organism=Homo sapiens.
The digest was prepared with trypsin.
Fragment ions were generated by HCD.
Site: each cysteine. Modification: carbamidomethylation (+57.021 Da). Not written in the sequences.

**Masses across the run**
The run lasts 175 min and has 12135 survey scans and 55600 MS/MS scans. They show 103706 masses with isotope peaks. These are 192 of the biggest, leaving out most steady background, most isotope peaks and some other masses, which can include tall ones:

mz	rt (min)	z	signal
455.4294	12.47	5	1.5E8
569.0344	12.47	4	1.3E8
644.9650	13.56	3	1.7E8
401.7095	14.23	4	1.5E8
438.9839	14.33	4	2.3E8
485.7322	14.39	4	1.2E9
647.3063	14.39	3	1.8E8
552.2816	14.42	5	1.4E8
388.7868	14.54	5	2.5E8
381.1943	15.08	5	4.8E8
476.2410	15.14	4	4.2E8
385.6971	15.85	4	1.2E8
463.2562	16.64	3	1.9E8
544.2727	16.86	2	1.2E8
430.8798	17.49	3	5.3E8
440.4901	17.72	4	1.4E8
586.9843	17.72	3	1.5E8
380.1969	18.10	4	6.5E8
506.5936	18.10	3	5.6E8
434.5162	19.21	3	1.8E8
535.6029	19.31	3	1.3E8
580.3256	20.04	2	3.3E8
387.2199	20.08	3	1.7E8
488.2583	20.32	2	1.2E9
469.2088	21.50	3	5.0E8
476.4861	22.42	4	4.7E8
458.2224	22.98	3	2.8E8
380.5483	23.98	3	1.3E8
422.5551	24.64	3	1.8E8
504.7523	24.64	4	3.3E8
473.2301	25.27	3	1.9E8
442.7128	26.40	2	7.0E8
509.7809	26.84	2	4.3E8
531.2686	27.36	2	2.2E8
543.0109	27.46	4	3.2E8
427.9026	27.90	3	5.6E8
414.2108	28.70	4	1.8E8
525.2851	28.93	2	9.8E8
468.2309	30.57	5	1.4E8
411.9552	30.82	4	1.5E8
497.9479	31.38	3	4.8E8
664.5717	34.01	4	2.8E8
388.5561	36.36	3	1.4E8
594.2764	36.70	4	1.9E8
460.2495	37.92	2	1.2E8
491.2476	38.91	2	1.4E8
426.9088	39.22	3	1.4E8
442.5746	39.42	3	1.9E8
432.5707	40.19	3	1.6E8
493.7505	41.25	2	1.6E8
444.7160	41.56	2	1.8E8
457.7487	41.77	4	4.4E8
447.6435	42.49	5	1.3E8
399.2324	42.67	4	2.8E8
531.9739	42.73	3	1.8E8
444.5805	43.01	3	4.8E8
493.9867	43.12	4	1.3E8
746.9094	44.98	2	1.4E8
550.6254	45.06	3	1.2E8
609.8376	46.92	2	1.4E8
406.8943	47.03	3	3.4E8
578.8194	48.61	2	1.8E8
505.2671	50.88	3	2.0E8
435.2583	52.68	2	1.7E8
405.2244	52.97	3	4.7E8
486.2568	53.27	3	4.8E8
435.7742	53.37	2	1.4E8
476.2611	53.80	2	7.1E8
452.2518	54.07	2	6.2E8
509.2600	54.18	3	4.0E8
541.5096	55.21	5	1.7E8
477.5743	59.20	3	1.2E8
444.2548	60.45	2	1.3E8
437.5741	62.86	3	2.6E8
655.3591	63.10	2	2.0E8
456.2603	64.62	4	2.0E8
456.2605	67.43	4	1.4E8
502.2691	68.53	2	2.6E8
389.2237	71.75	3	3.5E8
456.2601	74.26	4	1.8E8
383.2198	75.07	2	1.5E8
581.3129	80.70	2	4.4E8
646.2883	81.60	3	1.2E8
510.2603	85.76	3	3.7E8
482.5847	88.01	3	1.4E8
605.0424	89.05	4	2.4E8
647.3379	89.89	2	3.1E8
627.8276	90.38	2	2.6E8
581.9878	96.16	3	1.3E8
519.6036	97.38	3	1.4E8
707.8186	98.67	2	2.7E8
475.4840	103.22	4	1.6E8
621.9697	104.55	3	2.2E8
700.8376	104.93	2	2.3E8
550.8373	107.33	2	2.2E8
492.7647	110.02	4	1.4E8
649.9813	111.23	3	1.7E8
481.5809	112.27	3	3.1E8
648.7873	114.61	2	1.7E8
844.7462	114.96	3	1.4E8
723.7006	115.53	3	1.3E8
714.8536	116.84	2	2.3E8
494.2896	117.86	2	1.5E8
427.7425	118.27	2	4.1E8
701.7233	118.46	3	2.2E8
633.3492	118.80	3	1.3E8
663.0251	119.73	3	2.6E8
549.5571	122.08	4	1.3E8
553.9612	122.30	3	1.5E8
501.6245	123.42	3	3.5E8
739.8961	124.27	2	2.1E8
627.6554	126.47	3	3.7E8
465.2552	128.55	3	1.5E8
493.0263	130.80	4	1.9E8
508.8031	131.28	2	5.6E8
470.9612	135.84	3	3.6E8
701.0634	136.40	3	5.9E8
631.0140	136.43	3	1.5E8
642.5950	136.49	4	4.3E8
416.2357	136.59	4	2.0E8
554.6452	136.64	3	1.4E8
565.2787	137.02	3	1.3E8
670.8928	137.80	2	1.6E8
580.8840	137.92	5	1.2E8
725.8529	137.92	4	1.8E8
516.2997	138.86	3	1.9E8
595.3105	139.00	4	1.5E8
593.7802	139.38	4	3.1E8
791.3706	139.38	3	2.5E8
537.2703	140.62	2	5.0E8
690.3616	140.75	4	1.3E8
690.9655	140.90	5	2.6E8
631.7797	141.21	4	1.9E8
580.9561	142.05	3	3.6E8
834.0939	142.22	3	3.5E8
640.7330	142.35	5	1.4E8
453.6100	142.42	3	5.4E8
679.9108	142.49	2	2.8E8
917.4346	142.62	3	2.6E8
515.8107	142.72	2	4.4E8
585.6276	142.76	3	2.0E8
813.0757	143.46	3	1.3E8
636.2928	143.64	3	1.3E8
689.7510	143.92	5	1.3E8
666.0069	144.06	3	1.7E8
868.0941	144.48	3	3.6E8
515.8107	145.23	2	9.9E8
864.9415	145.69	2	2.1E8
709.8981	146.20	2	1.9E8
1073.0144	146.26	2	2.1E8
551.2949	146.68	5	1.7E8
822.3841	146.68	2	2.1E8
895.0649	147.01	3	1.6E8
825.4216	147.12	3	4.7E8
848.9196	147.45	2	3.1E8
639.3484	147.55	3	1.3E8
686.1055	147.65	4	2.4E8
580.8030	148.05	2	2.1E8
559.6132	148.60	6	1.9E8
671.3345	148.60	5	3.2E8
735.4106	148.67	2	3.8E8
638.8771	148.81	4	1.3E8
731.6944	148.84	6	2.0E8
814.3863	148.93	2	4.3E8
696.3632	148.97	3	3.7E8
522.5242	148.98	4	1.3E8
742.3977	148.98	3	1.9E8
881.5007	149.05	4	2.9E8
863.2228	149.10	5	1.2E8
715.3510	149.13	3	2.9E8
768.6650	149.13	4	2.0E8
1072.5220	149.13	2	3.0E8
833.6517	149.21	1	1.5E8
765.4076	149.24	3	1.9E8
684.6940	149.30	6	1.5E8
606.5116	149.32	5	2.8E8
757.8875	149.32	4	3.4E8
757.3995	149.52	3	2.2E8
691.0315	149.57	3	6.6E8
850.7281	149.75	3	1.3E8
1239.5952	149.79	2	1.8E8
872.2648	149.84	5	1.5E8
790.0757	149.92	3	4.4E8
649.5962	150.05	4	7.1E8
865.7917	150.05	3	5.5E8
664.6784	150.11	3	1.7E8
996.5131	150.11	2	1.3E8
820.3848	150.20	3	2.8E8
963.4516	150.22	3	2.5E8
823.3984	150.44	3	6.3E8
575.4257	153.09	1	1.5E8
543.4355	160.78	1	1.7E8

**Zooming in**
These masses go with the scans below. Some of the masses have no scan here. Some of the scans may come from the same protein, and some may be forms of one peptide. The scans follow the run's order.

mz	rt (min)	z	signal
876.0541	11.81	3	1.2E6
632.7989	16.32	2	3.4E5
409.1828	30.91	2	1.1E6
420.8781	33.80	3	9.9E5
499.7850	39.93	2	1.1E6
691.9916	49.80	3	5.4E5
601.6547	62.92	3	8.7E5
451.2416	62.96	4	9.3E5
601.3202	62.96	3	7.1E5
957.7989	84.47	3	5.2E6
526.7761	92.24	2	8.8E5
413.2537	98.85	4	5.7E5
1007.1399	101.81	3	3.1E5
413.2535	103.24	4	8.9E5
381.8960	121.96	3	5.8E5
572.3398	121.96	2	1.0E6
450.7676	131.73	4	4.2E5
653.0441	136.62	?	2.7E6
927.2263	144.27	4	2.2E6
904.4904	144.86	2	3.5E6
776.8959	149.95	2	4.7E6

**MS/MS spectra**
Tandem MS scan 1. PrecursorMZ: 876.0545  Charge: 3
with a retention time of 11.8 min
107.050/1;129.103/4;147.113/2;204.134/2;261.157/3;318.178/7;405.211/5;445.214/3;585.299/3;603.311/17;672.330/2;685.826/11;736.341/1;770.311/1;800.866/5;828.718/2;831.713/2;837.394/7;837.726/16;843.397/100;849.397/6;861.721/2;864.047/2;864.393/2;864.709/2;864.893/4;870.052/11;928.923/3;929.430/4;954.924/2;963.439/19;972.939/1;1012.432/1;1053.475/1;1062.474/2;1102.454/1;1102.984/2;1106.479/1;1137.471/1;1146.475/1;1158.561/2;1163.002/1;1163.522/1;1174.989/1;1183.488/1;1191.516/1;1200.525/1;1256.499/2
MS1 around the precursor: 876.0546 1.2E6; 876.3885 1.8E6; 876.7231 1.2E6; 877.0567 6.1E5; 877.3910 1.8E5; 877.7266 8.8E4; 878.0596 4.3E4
Peptide candidates: {"RSSNPPARSQSSDTEQQS[Phospho]PTSGGGK": 0.99}
Source protein: Eukaryotic translation initiation factor 4B (EIF4B, P23588)
Annotated peaks: 129.103: y1-H2O, 147.113: y1, 204.134: y2, 261.157: y3, 318.178: y4, 405.211: y5, 445.214: b4, 585.299: y7-H2O, 603.311: y7, 672.330: y8-H3PO4, 685.826: b13 2+, 736.341: b14 2+, 770.311: y8, 800.866: b15 2+, 843.397: prec-H3PO4 3+, 864.893: b16 2+, 870.052: prec-H2O 3+, 928.923: b17 2+, 929.430: b17 2+ isotope, 963.439: b18-H3PO4 2+, 1012.432: b18 2+, 1062.474: b20-H3PO4 2+, 1102.454: b20-H2O 2+, 1102.984: b20-NH3 2+, 1137.471: y11-H2O, 1146.475: b21-NH3 2+, 1158.561: y12-H3PO4, 1174.989: b22-NH3 2+, 1183.488: b22 2+, 1191.516: b24-H3PO4 2+, 1256.499: y12

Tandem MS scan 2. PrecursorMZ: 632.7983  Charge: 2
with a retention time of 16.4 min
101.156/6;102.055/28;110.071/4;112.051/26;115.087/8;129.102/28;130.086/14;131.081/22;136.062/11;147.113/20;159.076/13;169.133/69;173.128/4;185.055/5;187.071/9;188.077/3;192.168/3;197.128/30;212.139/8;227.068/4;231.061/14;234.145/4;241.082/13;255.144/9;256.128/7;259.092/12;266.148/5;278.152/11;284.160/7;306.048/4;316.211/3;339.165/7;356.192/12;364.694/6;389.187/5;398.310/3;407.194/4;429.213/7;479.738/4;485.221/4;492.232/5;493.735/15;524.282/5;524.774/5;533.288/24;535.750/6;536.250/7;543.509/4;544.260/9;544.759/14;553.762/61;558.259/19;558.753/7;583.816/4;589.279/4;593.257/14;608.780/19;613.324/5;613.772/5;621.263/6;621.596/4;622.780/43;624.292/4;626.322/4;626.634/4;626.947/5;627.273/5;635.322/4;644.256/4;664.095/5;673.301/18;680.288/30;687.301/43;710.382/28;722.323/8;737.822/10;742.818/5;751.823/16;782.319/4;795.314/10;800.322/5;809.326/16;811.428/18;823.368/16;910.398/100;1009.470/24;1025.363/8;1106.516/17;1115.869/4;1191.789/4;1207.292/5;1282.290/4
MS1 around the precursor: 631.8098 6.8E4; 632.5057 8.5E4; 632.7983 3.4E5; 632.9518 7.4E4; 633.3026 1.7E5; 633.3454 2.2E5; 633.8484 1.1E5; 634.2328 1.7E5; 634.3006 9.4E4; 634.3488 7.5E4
Peptide candidates: {"SAPVSTTETEDK": 0.99}
Source protein: Intermembrane lipid transfer protein VPS13A (VPS13A, Q96RL7)
Annotated peaks: 102.055: immonium E, 129.102: y1-H2O, 130.086: y1-NH3, 131.081: a2, 147.113: y1, 159.076: b2, 256.128: b3, 266.148: int(PVS-H2O), 284.160: int(PVS), 492.232: y4, 544.759: y10-H2O 2+, 553.762: y10 2+, 589.279: y11 2+, 621.263: y5, 624.292: prec-NH3 2+, 626.322: b7-H2O, 722.323: y6, 823.368: y7, 910.398: y8, 1009.470: y9, 1106.516: y10

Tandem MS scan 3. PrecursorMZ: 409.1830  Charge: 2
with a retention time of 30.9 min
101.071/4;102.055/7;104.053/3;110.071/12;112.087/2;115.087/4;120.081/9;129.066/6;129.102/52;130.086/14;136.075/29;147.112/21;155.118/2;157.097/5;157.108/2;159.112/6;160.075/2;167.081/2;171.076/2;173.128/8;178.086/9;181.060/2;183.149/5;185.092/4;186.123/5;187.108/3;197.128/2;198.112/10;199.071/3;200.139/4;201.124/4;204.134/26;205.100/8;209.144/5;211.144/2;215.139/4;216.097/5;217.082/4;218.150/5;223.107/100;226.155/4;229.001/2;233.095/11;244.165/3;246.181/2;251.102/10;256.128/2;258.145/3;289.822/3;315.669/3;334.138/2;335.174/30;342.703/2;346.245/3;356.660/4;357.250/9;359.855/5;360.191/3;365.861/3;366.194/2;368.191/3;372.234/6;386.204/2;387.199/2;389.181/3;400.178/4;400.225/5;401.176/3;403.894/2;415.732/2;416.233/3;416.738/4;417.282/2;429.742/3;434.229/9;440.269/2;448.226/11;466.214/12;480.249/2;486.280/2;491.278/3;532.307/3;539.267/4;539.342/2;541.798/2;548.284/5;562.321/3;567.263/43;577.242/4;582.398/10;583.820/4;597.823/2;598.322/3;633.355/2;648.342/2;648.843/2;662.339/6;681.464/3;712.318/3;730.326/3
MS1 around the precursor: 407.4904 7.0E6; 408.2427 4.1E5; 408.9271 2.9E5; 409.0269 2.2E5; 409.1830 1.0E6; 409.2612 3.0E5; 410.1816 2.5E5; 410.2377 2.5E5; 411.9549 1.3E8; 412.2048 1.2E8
Peptide candidates: {"SYTMMGK": 0.99}
Source protein: Kinesin-like protein KIF1A (KIF1A, Q12756) (or a close relative)
Annotated peaks: 104.053: immonium M, 129.102: y1-H2O, 130.086: y1-NH3, 136.075: immonium Y, 147.112: y1, 186.123: y2-H2O, 187.108: y2-NH3, 204.134: y2, 205.100: int(TM-CO), 223.107: a2, 233.095: int(TM), 251.102: b2, 334.138: b3-H2O, 335.174: y3, 356.660: y6-H2O 2+, 400.178: prec-H2O 2+, 466.214: y4, 567.263: y5, 712.318: y6-H2O, 730.326: y6

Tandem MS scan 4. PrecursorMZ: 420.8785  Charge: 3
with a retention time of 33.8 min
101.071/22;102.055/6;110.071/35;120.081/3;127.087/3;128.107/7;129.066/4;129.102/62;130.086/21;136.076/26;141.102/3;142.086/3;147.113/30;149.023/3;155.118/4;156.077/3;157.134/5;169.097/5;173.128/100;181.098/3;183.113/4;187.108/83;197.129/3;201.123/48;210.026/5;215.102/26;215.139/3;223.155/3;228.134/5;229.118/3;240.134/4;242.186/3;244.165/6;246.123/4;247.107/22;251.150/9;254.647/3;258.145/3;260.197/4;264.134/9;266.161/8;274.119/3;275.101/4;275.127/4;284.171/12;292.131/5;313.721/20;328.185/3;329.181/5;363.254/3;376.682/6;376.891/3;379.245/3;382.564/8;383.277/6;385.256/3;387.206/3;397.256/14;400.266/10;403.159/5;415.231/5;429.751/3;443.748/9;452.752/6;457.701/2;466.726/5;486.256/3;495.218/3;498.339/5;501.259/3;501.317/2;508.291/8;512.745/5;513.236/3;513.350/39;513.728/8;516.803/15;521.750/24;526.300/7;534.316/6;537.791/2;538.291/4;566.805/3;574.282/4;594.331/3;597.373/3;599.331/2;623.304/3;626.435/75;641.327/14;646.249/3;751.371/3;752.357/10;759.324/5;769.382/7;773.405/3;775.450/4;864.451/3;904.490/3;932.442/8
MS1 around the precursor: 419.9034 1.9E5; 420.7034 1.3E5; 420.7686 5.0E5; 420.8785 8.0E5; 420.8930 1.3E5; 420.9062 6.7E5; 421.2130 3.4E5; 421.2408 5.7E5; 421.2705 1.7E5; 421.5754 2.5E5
Peptide candidates: {"TVQYQN[Deamidated]ELHK": 0.99}
Source protein: Ras-related protein Rab-22A (RAB22A, Q9UL26)
Annotated peaks: 101.071: immonium Q, 102.055: immonium E, 110.071: immonium H, 129.102: y1-H2O, 130.086: y1-NH3, 136.076: immonium Y, 147.113: y1, 173.128: a2, 183.113: b2-H2O, 201.123: b2, 254.647: y4-H2O 2+, 266.161: y2-H2O, 284.171: y2, 329.181: b3, 376.682: y6-NH3 2+, 379.245: y3-H2O, 397.256: y3, 466.726: y7 2+, 495.218: int(N[Deamidated]ELH), 508.291: y4-H2O, 521.750: y8-H2O 2+, 526.300: y4, 641.327: y5, 751.371: y6-H2O, 752.357: y6-NH3, 769.382: y6, 932.442: y7

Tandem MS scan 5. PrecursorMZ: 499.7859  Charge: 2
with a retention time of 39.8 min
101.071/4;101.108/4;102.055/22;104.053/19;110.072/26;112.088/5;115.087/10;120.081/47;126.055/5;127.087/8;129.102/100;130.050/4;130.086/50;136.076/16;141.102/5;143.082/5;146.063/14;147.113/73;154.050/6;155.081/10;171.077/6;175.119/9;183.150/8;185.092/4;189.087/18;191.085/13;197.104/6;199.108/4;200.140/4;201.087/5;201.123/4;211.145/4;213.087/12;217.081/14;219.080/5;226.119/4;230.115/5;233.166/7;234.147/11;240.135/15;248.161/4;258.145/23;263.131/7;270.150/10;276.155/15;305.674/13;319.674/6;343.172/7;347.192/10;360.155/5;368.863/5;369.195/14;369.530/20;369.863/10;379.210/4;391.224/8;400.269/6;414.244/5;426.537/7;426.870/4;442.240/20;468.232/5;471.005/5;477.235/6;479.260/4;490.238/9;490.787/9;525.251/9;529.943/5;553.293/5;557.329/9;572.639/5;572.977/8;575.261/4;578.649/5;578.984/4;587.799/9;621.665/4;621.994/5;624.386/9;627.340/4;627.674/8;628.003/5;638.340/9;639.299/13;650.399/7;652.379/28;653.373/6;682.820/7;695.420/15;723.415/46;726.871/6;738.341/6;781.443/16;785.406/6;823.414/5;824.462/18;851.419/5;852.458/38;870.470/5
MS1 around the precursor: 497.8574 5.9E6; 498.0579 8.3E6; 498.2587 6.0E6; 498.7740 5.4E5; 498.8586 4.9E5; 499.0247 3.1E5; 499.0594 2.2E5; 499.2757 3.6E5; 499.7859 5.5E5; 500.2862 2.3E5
Peptide candidates: {"[Acetyl]-SGRVPLAEK": 0.99}
Source protein: Uncharacterized protein BRD3OS (BRD3OS, A0A1B0GUI7)
Annotated peaks: 101.108: immonium K, 102.055: a1, 112.088: immonium R-NH3, 129.102: y1-H2O, 130.050: b1, 130.086: y1-NH3, 147.113: y1, 258.145: y2-H2O, 270.150: b5 2+, 276.155: y2, 343.172: b3, 347.192: y3, 414.244: a4, 442.240: b4, 557.329: y5, 624.386: a6, 652.379: b6, 695.420: a7, 723.415: b7, 824.462: a8, 852.458: b8

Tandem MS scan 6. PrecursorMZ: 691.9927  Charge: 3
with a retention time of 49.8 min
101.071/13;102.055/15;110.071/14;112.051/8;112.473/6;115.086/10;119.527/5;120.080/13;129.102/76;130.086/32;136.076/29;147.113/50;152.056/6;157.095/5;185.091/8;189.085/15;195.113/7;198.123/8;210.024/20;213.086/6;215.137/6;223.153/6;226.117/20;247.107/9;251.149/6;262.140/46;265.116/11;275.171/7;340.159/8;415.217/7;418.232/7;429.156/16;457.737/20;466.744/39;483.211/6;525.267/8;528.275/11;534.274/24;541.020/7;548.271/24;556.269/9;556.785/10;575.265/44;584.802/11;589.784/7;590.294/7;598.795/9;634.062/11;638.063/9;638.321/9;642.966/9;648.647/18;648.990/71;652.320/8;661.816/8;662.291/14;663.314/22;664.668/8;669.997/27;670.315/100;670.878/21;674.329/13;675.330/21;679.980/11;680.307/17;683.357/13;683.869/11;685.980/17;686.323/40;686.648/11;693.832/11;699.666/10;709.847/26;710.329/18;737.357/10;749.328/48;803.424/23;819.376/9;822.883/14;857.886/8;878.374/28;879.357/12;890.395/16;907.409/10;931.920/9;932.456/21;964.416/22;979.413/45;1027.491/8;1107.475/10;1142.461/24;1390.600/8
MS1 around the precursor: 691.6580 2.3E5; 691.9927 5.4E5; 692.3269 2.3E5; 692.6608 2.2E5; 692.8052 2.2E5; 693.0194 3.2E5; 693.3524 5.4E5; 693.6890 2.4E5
Peptide candidates: {"LEREFKEYTESSPSEDK": 0.99}
Source protein: Intermembrane lipid transfer protein VPS13A (VPS13A, Q96RL7)
Annotated peaks: 102.055: immonium E, 120.080: immonium F, 129.102: y1-H2O, 130.086: y1-NH3, 136.076: immonium Y, 147.113: y1, 215.137: a2, 262.140: y2, 429.156: int(PSED), 457.737: b7-H2O 2+, 466.744: b7 2+, 528.275: b4, 548.271: b8 2+, 575.265: y5, 589.784: b9-H2O 2+, 590.294: b9-NH3 2+, 598.795: b9 2+, 662.291: y6, 663.314: b10 2+, 675.330: b5, 685.980: prec-H2O 3+, 686.323: prec-NH3 3+, 749.328: y7, 803.424: b6, 878.374: y8, 907.409: y15-H2O 2+, 964.416: b16 2+, 979.413: y9, 1142.461: y10

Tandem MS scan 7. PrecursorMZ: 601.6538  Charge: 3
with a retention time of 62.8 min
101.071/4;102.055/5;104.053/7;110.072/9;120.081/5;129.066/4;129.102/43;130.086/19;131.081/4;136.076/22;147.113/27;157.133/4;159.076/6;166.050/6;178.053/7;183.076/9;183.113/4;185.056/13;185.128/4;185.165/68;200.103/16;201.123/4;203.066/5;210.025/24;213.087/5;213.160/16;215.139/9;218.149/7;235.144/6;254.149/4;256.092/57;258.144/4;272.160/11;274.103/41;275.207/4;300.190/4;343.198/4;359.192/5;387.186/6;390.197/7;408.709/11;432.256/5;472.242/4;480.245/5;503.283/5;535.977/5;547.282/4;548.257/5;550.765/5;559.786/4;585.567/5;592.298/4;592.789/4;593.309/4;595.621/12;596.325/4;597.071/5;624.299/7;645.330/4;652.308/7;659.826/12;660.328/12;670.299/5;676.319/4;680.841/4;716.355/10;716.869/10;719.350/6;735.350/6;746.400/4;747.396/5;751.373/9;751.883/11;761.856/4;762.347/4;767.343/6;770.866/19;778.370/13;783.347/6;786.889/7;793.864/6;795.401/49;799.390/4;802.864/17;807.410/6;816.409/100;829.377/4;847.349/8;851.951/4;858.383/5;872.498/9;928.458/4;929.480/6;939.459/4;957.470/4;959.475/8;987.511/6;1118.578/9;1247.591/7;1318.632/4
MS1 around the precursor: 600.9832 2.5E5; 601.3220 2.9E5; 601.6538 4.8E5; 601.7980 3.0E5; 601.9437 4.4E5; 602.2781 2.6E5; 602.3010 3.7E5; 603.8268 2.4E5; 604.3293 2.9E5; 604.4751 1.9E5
Peptide candidates: {"VISALAEMDSGPNKNKK with an M+1 precursor": 0.99}
Source protein: Kinesin-like protein KIF1A (KIF1A, Q12756)
Annotated peaks: 102.055: immonium E, 104.053: immonium M, 129.102: y1-H2O, 130.086: y1-NH3, 147.113: y1, 185.165: a2, 213.160: b2, 254.149: int(ISA-H2O), 272.160: int(ISA), 275.207: y2, 300.190: b3, 343.198: int(SALA), 559.786: y10 2+, 624.299: y11 2+, 659.826: y12 2+, 660.328: y12 2+ isotope, 716.355: y13 2+, 751.883: y14 2+, 786.889: y15-NH3 2+, 795.401: y15 2+, 851.951: y16 2+, 872.498: y8, 987.511: y9, 1118.578: y10, 1247.591: y11, 1318.632: y12

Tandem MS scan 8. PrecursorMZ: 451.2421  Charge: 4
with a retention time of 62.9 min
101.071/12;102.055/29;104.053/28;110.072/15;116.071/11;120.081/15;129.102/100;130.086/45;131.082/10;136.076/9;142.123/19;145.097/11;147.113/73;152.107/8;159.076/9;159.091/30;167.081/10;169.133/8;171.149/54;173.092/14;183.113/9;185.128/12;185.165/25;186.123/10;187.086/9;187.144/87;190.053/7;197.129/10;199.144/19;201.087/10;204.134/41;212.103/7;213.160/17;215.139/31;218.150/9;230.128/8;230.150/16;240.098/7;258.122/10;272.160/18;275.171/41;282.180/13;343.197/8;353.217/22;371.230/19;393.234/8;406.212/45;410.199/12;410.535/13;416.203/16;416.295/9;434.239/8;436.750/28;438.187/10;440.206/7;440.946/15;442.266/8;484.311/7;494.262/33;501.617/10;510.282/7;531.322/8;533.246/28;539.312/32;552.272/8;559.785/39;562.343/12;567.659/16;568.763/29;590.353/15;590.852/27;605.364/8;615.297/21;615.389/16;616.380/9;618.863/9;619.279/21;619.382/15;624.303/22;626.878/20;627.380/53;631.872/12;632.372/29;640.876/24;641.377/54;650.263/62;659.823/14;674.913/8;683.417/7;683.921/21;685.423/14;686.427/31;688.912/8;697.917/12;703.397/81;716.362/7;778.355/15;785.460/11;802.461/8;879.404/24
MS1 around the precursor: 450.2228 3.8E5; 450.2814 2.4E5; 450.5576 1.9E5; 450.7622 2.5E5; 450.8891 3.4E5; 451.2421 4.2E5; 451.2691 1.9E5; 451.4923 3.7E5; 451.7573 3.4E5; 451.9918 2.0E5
Peptide candidates: {"VISALAEMDSGPNKNKK": 0.99}
Source protein: Kinesin-like protein KIF1A (KIF1A, Q12756)
Annotated peaks: 102.055: immonium E, 104.053: immonium M, 129.102: y1-H2O, 130.086: y1-NH3, 147.113: y1, 185.165: a2, 213.160: b2, 272.160: int(ISA), 282.180: b3-H2O, 343.197: int(SALA), 353.217: b4-H2O, 371.230: b4, 393.234: y7 2+, 436.750: y8 2+, 484.311: b5, 494.262: y9 2+, 559.785: y10 2+, 615.297: y11-H2O 2+, 624.303: y11 2+, 659.823: y12 2+, 716.362: y13 2+, 785.460: y7

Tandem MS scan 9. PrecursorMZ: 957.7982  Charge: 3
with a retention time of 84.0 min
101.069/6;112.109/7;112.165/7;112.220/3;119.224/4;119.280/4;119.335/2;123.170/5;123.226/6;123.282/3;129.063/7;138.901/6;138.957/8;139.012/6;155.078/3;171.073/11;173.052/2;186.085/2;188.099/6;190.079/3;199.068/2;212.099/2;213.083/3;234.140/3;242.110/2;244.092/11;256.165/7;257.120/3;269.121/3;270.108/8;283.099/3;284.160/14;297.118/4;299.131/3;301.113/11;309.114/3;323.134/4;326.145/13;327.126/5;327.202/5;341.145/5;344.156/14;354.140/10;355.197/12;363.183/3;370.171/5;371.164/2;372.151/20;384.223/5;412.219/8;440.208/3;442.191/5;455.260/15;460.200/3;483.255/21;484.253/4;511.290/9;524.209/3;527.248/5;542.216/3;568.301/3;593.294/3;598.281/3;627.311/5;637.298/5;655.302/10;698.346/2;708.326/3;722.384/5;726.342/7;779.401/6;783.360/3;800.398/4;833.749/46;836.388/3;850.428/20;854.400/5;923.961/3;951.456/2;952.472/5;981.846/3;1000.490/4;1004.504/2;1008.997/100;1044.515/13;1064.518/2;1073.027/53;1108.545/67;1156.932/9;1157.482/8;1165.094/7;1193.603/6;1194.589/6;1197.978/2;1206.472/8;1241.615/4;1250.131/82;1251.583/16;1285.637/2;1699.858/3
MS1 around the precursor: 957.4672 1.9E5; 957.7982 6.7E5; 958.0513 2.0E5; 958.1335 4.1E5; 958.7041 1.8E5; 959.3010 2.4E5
Peptide candidates: none found

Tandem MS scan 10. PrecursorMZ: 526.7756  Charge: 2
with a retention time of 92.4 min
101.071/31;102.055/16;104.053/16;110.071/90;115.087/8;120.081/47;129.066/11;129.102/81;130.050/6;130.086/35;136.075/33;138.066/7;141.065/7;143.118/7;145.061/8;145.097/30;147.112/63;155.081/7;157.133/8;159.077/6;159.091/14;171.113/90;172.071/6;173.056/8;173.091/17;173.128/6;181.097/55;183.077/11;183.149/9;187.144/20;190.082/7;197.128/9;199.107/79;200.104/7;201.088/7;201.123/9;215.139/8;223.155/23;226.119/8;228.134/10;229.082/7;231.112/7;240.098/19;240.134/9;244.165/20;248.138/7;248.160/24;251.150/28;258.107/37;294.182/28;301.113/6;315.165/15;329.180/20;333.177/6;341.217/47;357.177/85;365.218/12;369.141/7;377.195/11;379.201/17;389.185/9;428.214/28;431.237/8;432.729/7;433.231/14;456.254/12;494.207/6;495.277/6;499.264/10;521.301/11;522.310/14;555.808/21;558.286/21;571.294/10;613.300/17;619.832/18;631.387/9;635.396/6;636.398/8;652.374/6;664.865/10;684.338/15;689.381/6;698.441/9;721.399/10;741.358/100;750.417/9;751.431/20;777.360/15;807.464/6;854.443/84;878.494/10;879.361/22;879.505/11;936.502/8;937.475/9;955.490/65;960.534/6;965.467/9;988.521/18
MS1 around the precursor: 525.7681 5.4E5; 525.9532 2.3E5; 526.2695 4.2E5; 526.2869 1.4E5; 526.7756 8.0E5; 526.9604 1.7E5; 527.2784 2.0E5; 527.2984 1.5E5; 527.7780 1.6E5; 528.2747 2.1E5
Peptide candidates: {"PTIGASFMTK": 0.99}
Source protein: Ras-related protein Rab-22A (RAB22A, Q9UL26) (or a close relative)
Annotated peaks: 104.053: immonium M, 120.081: immonium F, 129.102: y1-H2O, 130.086: y1-NH3, 147.112: y1, 171.113: a2, 181.097: b2-H2O, 199.107: b2, 248.160: y2, 294.182: b3-H2O, 329.180: int(IGAS), 379.201: y3, 613.300: y5, 684.338: y6, 741.358: y7, 854.443: y8, 937.475: y9-H2O, 955.490: y9

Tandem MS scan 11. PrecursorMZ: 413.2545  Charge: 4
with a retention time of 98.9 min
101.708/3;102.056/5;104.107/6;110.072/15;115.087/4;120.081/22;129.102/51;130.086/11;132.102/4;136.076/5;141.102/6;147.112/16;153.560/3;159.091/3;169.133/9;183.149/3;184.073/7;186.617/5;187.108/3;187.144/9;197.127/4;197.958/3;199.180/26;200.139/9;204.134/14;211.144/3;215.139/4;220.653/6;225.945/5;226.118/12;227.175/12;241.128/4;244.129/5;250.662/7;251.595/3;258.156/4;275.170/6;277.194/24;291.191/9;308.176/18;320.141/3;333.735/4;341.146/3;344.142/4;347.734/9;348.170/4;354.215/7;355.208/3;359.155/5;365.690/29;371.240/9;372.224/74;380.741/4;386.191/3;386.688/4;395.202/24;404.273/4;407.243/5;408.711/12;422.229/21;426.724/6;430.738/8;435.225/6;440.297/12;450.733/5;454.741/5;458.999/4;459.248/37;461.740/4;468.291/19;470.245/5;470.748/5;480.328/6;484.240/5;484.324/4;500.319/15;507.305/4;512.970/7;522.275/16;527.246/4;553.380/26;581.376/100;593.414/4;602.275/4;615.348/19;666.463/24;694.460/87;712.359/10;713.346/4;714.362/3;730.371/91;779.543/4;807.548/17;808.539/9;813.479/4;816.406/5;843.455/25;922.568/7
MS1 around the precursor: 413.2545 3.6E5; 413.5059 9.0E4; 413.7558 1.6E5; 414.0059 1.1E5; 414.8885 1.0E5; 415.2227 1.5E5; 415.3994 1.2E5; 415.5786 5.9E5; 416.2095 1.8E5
Peptide candidates: {"ITRPLLLLN[Deamidated]DKPAGK": 0.99}
Source protein: Copine-2 (CPNE2, Q96FN4)
Annotated peaks: 129.102: y1-H2O, 130.086: y1-NH3, 147.112: y1, 183.149: int(PL-CO), 186.617: y4 2+, 187.108: y2-NH3, 187.144: a2, 197.127: b2-H2O, 199.180: int(LL-CO), 204.134: y2, 211.144: int(PL), 215.139: b2, 226.118: int(PAG), 227.175: int(LL), 244.129: y7 3+, 250.662: y5 2+, 258.156: int(TR), 275.170: y3, 291.191: b5 2+, 308.176: y6 2+, 344.142: int(LN[Deamidated]D), 347.734: b6 2+, 354.215: b3-NH3, 355.208: int(TRP), 359.155: int(N[Deamidated]DK), 365.690: y7 2+, 371.240: b3, 372.224: y4, 404.273: b7 2+, 422.229: y8 2+, 440.297: a4, 468.291: b4, 480.328: int(RPLL), 500.319: y5, 512.970: y14 3+, 553.380: a5, 581.376: b5, 615.348: y6, 666.463: a6, 694.460: b6, 712.359: y7-H2O, 713.346: y7-NH3, 730.371: y7, 807.548: b7, 843.455: y8

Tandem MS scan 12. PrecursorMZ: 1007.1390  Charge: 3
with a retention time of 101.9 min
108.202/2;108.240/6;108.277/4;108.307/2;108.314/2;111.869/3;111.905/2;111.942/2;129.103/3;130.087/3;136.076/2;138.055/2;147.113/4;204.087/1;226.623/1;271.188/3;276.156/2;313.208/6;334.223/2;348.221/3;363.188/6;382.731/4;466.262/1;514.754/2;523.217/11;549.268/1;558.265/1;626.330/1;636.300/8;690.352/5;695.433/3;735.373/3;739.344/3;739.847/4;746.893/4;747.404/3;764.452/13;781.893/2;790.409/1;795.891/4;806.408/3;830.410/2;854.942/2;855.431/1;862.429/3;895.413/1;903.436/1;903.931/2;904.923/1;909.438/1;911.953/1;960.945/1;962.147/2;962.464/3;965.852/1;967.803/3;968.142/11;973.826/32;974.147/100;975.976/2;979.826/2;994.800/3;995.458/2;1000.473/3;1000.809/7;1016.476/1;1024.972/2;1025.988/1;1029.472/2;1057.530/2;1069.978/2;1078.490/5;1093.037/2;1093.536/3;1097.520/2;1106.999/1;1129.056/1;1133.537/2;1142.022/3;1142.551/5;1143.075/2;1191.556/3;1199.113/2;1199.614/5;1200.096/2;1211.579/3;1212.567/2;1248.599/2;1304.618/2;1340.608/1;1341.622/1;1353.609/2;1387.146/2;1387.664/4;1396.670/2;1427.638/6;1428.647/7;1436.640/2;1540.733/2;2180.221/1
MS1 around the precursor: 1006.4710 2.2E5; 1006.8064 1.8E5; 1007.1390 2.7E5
Peptide candidates: {"SEYHIKPNQQDISFVSFTCVTEMEK with an M+2 precursor": 0.35, "other": 0.65}
Source protein: Intermembrane lipid transfer protein VPS13A (VPS13A, Q96RL7), if the peptide is right
Annotated peaks: 129.103: y1-H2O, 130.087: y1-NH3, 136.076: immonium Y, 147.113: y1, 276.156: y2, 549.268: b9 2+, 739.344: y12 2+, 739.847: y12 2+ isotope, 855.431: b7, 960.945: y16 2+, 1000.473: prec-H2O 3+, 1000.809: prec-NH3 3+, 1016.476: y17-NH3 2+, 1024.972: y17 2+, 1097.520: b9, 1340.608: b11, 1341.622: b11 isotope, 1427.638: b24-NH3 2+, 1540.733: b13

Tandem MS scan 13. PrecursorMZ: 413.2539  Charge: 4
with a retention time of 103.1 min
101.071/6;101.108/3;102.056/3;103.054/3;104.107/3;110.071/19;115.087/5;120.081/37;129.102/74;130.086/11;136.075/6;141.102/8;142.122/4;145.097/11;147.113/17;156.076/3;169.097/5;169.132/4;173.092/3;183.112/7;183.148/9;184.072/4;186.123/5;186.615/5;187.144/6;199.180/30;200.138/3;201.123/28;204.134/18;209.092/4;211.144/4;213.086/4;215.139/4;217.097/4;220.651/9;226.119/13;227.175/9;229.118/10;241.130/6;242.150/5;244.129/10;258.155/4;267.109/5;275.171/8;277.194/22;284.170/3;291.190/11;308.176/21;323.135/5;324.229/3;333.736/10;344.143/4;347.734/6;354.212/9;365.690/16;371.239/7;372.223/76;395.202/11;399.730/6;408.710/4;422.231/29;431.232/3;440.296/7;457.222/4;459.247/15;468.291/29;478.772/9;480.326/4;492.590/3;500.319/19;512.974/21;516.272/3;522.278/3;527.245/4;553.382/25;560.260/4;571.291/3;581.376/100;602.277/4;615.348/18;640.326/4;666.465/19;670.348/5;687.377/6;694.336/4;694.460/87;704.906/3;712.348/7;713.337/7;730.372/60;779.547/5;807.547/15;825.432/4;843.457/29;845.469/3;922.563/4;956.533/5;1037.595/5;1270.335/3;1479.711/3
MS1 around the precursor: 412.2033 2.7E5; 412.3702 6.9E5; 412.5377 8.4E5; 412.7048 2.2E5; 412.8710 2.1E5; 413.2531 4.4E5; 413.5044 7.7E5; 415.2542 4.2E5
The same precursor as scan 11, but 4 min later. The peaks in common include that scan's y6, y6 2+, y7, y7 2+, y7 3+, y8, y8 2+ and y14 3+.
Peptide candidates: {"ITRPLLLLN[Deamidated]DKPAGK": 0.99}
Source protein: Copine-2 (CPNE2, Q96FN4)
Annotated peaks: 101.108: immonium K, 129.102: y1-H2O, 130.086: y1-NH3, 141.102: int(PA-CO), 147.113: y1, 169.097: int(PA), 183.148: int(PL-CO), 186.123: b3 2+, 186.615: y4 2+, 187.144: a2, 199.180: int(LL-CO), 201.123: int(LN[Deamidated]-CO), 204.134: y2, 211.144: int(PL), 215.139: b2, 226.119: int(PAG), 227.175: int(LL), 229.118: int(LN[Deamidated]), 242.150: y5-NH3 2+, 244.129: y7 3+, 258.155: int(TR), 275.171: y3, 291.190: b5 2+, 308.176: y6 2+, 324.229: int(PLL), 344.143: int(LN[Deamidated]D), 347.734: b6 2+, 354.212: b3-NH3, 365.690: y7 2+, 371.239: b3, 372.223: y4, 422.231: y8 2+, 440.296: a4, 468.291: b4, 478.772: y9 2+, 480.326: int(RPLL), 500.319: y5, 512.974: y14 3+, 553.382: a5, 581.376: b5, 615.348: y6, 666.465: a6, 694.460: b6, 730.372: y7, 779.547: a7, 807.547: b7, 843.457: y8, 956.533: y9

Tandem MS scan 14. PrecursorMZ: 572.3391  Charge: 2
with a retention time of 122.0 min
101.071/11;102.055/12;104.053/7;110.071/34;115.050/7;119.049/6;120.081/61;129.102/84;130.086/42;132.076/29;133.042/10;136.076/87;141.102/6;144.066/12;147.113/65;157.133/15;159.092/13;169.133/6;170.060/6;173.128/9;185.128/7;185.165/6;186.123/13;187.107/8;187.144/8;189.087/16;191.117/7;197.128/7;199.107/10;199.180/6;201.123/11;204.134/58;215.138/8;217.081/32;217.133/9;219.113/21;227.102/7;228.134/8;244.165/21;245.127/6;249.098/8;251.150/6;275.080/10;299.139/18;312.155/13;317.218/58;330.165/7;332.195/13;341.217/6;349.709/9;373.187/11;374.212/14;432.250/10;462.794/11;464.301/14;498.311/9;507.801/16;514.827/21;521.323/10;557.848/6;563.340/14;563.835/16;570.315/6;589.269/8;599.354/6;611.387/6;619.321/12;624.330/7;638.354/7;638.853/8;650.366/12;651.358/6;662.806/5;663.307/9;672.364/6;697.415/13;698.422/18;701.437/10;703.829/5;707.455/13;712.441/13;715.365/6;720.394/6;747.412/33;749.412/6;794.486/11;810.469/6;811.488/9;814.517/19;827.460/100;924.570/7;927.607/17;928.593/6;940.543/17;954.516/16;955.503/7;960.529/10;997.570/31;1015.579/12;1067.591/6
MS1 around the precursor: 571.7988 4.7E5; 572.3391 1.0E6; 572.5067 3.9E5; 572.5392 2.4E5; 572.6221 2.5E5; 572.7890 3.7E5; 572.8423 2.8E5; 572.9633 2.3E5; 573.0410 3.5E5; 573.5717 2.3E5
Peptide candidates: {"DTLLRIDLGK": 0.99}
Source protein: Vacuolar protein sorting-associated protein 18 homolog (VPS18, Q9P253)
Annotated peaks: 129.102: y1-H2O, 130.086: y1-NH3, 147.113: y1, 186.123: y2-H2O, 187.107: y2-NH3, 189.087: a2, 204.134: y2, 217.081: b2, 312.155: b3-H2O, 317.218: y3, 330.165: b3, 432.250: y4, 464.301: y8 2+, 514.827: y9 2+, 563.340: prec-H2O 2+, 563.835: prec-NH3 2+, 599.354: b5, 701.437: y6, 712.441: b6, 814.517: y7, 827.460: b7, 927.607: y8, 940.543: b8, 997.570: b9

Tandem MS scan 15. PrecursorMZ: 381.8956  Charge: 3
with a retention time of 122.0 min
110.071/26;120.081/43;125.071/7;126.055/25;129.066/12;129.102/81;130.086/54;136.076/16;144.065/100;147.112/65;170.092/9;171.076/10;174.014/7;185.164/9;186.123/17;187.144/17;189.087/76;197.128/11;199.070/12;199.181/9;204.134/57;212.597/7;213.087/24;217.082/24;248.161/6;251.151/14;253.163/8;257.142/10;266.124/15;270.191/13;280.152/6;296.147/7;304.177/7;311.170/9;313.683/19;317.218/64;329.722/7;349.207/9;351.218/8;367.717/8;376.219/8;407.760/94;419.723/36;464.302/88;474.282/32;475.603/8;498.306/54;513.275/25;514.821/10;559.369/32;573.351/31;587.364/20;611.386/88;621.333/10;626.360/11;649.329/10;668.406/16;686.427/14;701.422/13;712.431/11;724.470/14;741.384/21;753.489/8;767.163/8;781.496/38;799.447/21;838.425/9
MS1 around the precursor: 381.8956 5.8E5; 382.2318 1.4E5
The same neutral mass as scan 14, in a different charge state and at about the same time. Recurring here: scan 14's b2, b6, y1, y2, y3, y8 2+ and y9 2+.
Peptide candidates: {"DTLLRIDLGK": 0.99}
Source protein: Vacuolar protein sorting-associated protein 18 homolog (VPS18, Q9P253)
Annotated peaks: 129.102: y1-H2O, 130.086: y1-NH3, 147.112: y1, 186.123: y2-H2O, 189.087: a2, 199.070: b2-H2O, 204.134: y2, 217.082: b2, 317.218: y3, 351.218: y6 2+, 376.219: prec-NH3 3+, 407.760: y7 2+, 464.302: y8 2+, 498.306: int(LRID), 514.821: y9 2+, 712.431: b6

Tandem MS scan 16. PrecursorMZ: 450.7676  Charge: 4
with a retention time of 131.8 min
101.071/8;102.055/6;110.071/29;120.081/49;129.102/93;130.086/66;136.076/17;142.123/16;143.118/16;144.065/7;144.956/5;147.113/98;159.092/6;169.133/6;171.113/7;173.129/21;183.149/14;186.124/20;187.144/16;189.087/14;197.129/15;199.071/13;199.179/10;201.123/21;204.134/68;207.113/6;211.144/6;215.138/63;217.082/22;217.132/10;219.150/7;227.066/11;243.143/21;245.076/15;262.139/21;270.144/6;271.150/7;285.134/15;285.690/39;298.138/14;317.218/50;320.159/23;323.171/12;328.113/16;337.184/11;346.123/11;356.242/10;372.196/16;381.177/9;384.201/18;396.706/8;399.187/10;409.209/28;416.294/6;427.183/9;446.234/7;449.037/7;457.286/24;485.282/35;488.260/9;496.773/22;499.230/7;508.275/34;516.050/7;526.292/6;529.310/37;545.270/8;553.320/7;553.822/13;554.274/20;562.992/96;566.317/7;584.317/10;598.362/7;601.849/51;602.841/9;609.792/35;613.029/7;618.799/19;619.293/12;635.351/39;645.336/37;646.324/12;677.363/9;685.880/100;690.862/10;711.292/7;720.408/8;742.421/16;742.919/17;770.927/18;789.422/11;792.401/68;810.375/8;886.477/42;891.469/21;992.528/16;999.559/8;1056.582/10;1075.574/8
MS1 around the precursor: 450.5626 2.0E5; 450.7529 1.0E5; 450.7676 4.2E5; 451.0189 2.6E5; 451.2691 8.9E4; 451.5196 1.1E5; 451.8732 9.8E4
Peptide candidates: {"LTNRIPIVRSFADIGK": 0.99}
Source protein: Sodium-driven chloride bicarbonate exchanger (SLC4A10, Q6U841)
Annotated peaks: 120.081: immonium F, 129.102: y1-H2O, 130.086: y1-NH3, 147.113: y1, 186.124: y2-H2O, 187.144: a2, 197.129: b2-H2O, 204.134: y2, 215.138: b2, 243.143: b4 2+, 317.218: y3, 372.196: int(TNR), 457.286: a4, 485.282: b4, 488.260: y9-NH3 2+, 529.310: y14 3+, 553.320: y10 2+, 562.992: y15 3+, 598.362: b5, 601.849: y11 2+, 742.421: b13 2+, 742.919: b13 2+ isotope

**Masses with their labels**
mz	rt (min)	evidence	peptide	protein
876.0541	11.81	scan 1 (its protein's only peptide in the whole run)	RSSNPPARSQSSDTEQQS[Phospho]PTSGGGK	EIF4B (rests on one peptide)
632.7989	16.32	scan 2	SAPVSTTETEDK	VPS13A
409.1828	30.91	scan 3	SYTMMGK	KIF1A (or a close relative)
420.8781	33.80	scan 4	TVQYQN[Deamidated]ELHK	RAB22A
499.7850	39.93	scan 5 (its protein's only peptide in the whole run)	[Acetyl]-SGRVPLAEK	BRD3OS (rests on one peptide)
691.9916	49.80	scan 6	LEREFKEYTESSPSEDK	VPS13A
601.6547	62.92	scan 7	VISALAEMDSGPNKNKK with an M+1 precursor	KIF1A
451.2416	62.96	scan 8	VISALAEMDSGPNKNKK	KIF1A
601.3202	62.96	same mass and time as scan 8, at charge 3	VISALAEMDSGPNKNKK	KIF1A
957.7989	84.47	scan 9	unassigned	-
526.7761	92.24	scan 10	PTIGASFMTK	RAB22A (or a close relative)
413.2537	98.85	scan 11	ITRPLLLLN[Deamidated]DKPAGK	CPNE2
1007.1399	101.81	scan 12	SEYHIKPNQQDISFVSFTCVTEMEK with an M+2 precursor (only a guess)	VPS13A, if the peptide is right
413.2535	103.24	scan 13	ITRPLLLLN[Deamidated]DKPAGK	CPNE2
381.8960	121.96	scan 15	DTLLRIDLGK	VPS18
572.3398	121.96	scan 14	DTLLRIDLGK	VPS18
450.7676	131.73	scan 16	LTNRIPIVRSFADIGK	SLC4A10
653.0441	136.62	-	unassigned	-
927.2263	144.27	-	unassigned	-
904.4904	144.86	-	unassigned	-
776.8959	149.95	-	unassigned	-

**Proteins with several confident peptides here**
- Scans 2 and 6: 2 peptides of Intermembrane lipid transfer protein VPS13A (VPS13A, Q96RL7). These scans cover residues 1021-1032 and 2577-2593 of its 3174 residues. Scan 12 may belong here too.
- Scans 3, 7 and 8: 2 peptides of Kinesin-like protein KIF1A (KIF1A, Q12756). These scans cover residues 104-110 and 281-297 of its 1690 residues. 1 of the peptides could also come from a close relative.
- Scans 4 and 10: 2 peptides of Ras-related protein Rab-22A (RAB22A, Q9UL26). These scans cover residues 36-55 of its 194 residues. 1 of the peptides could also come from a close relative.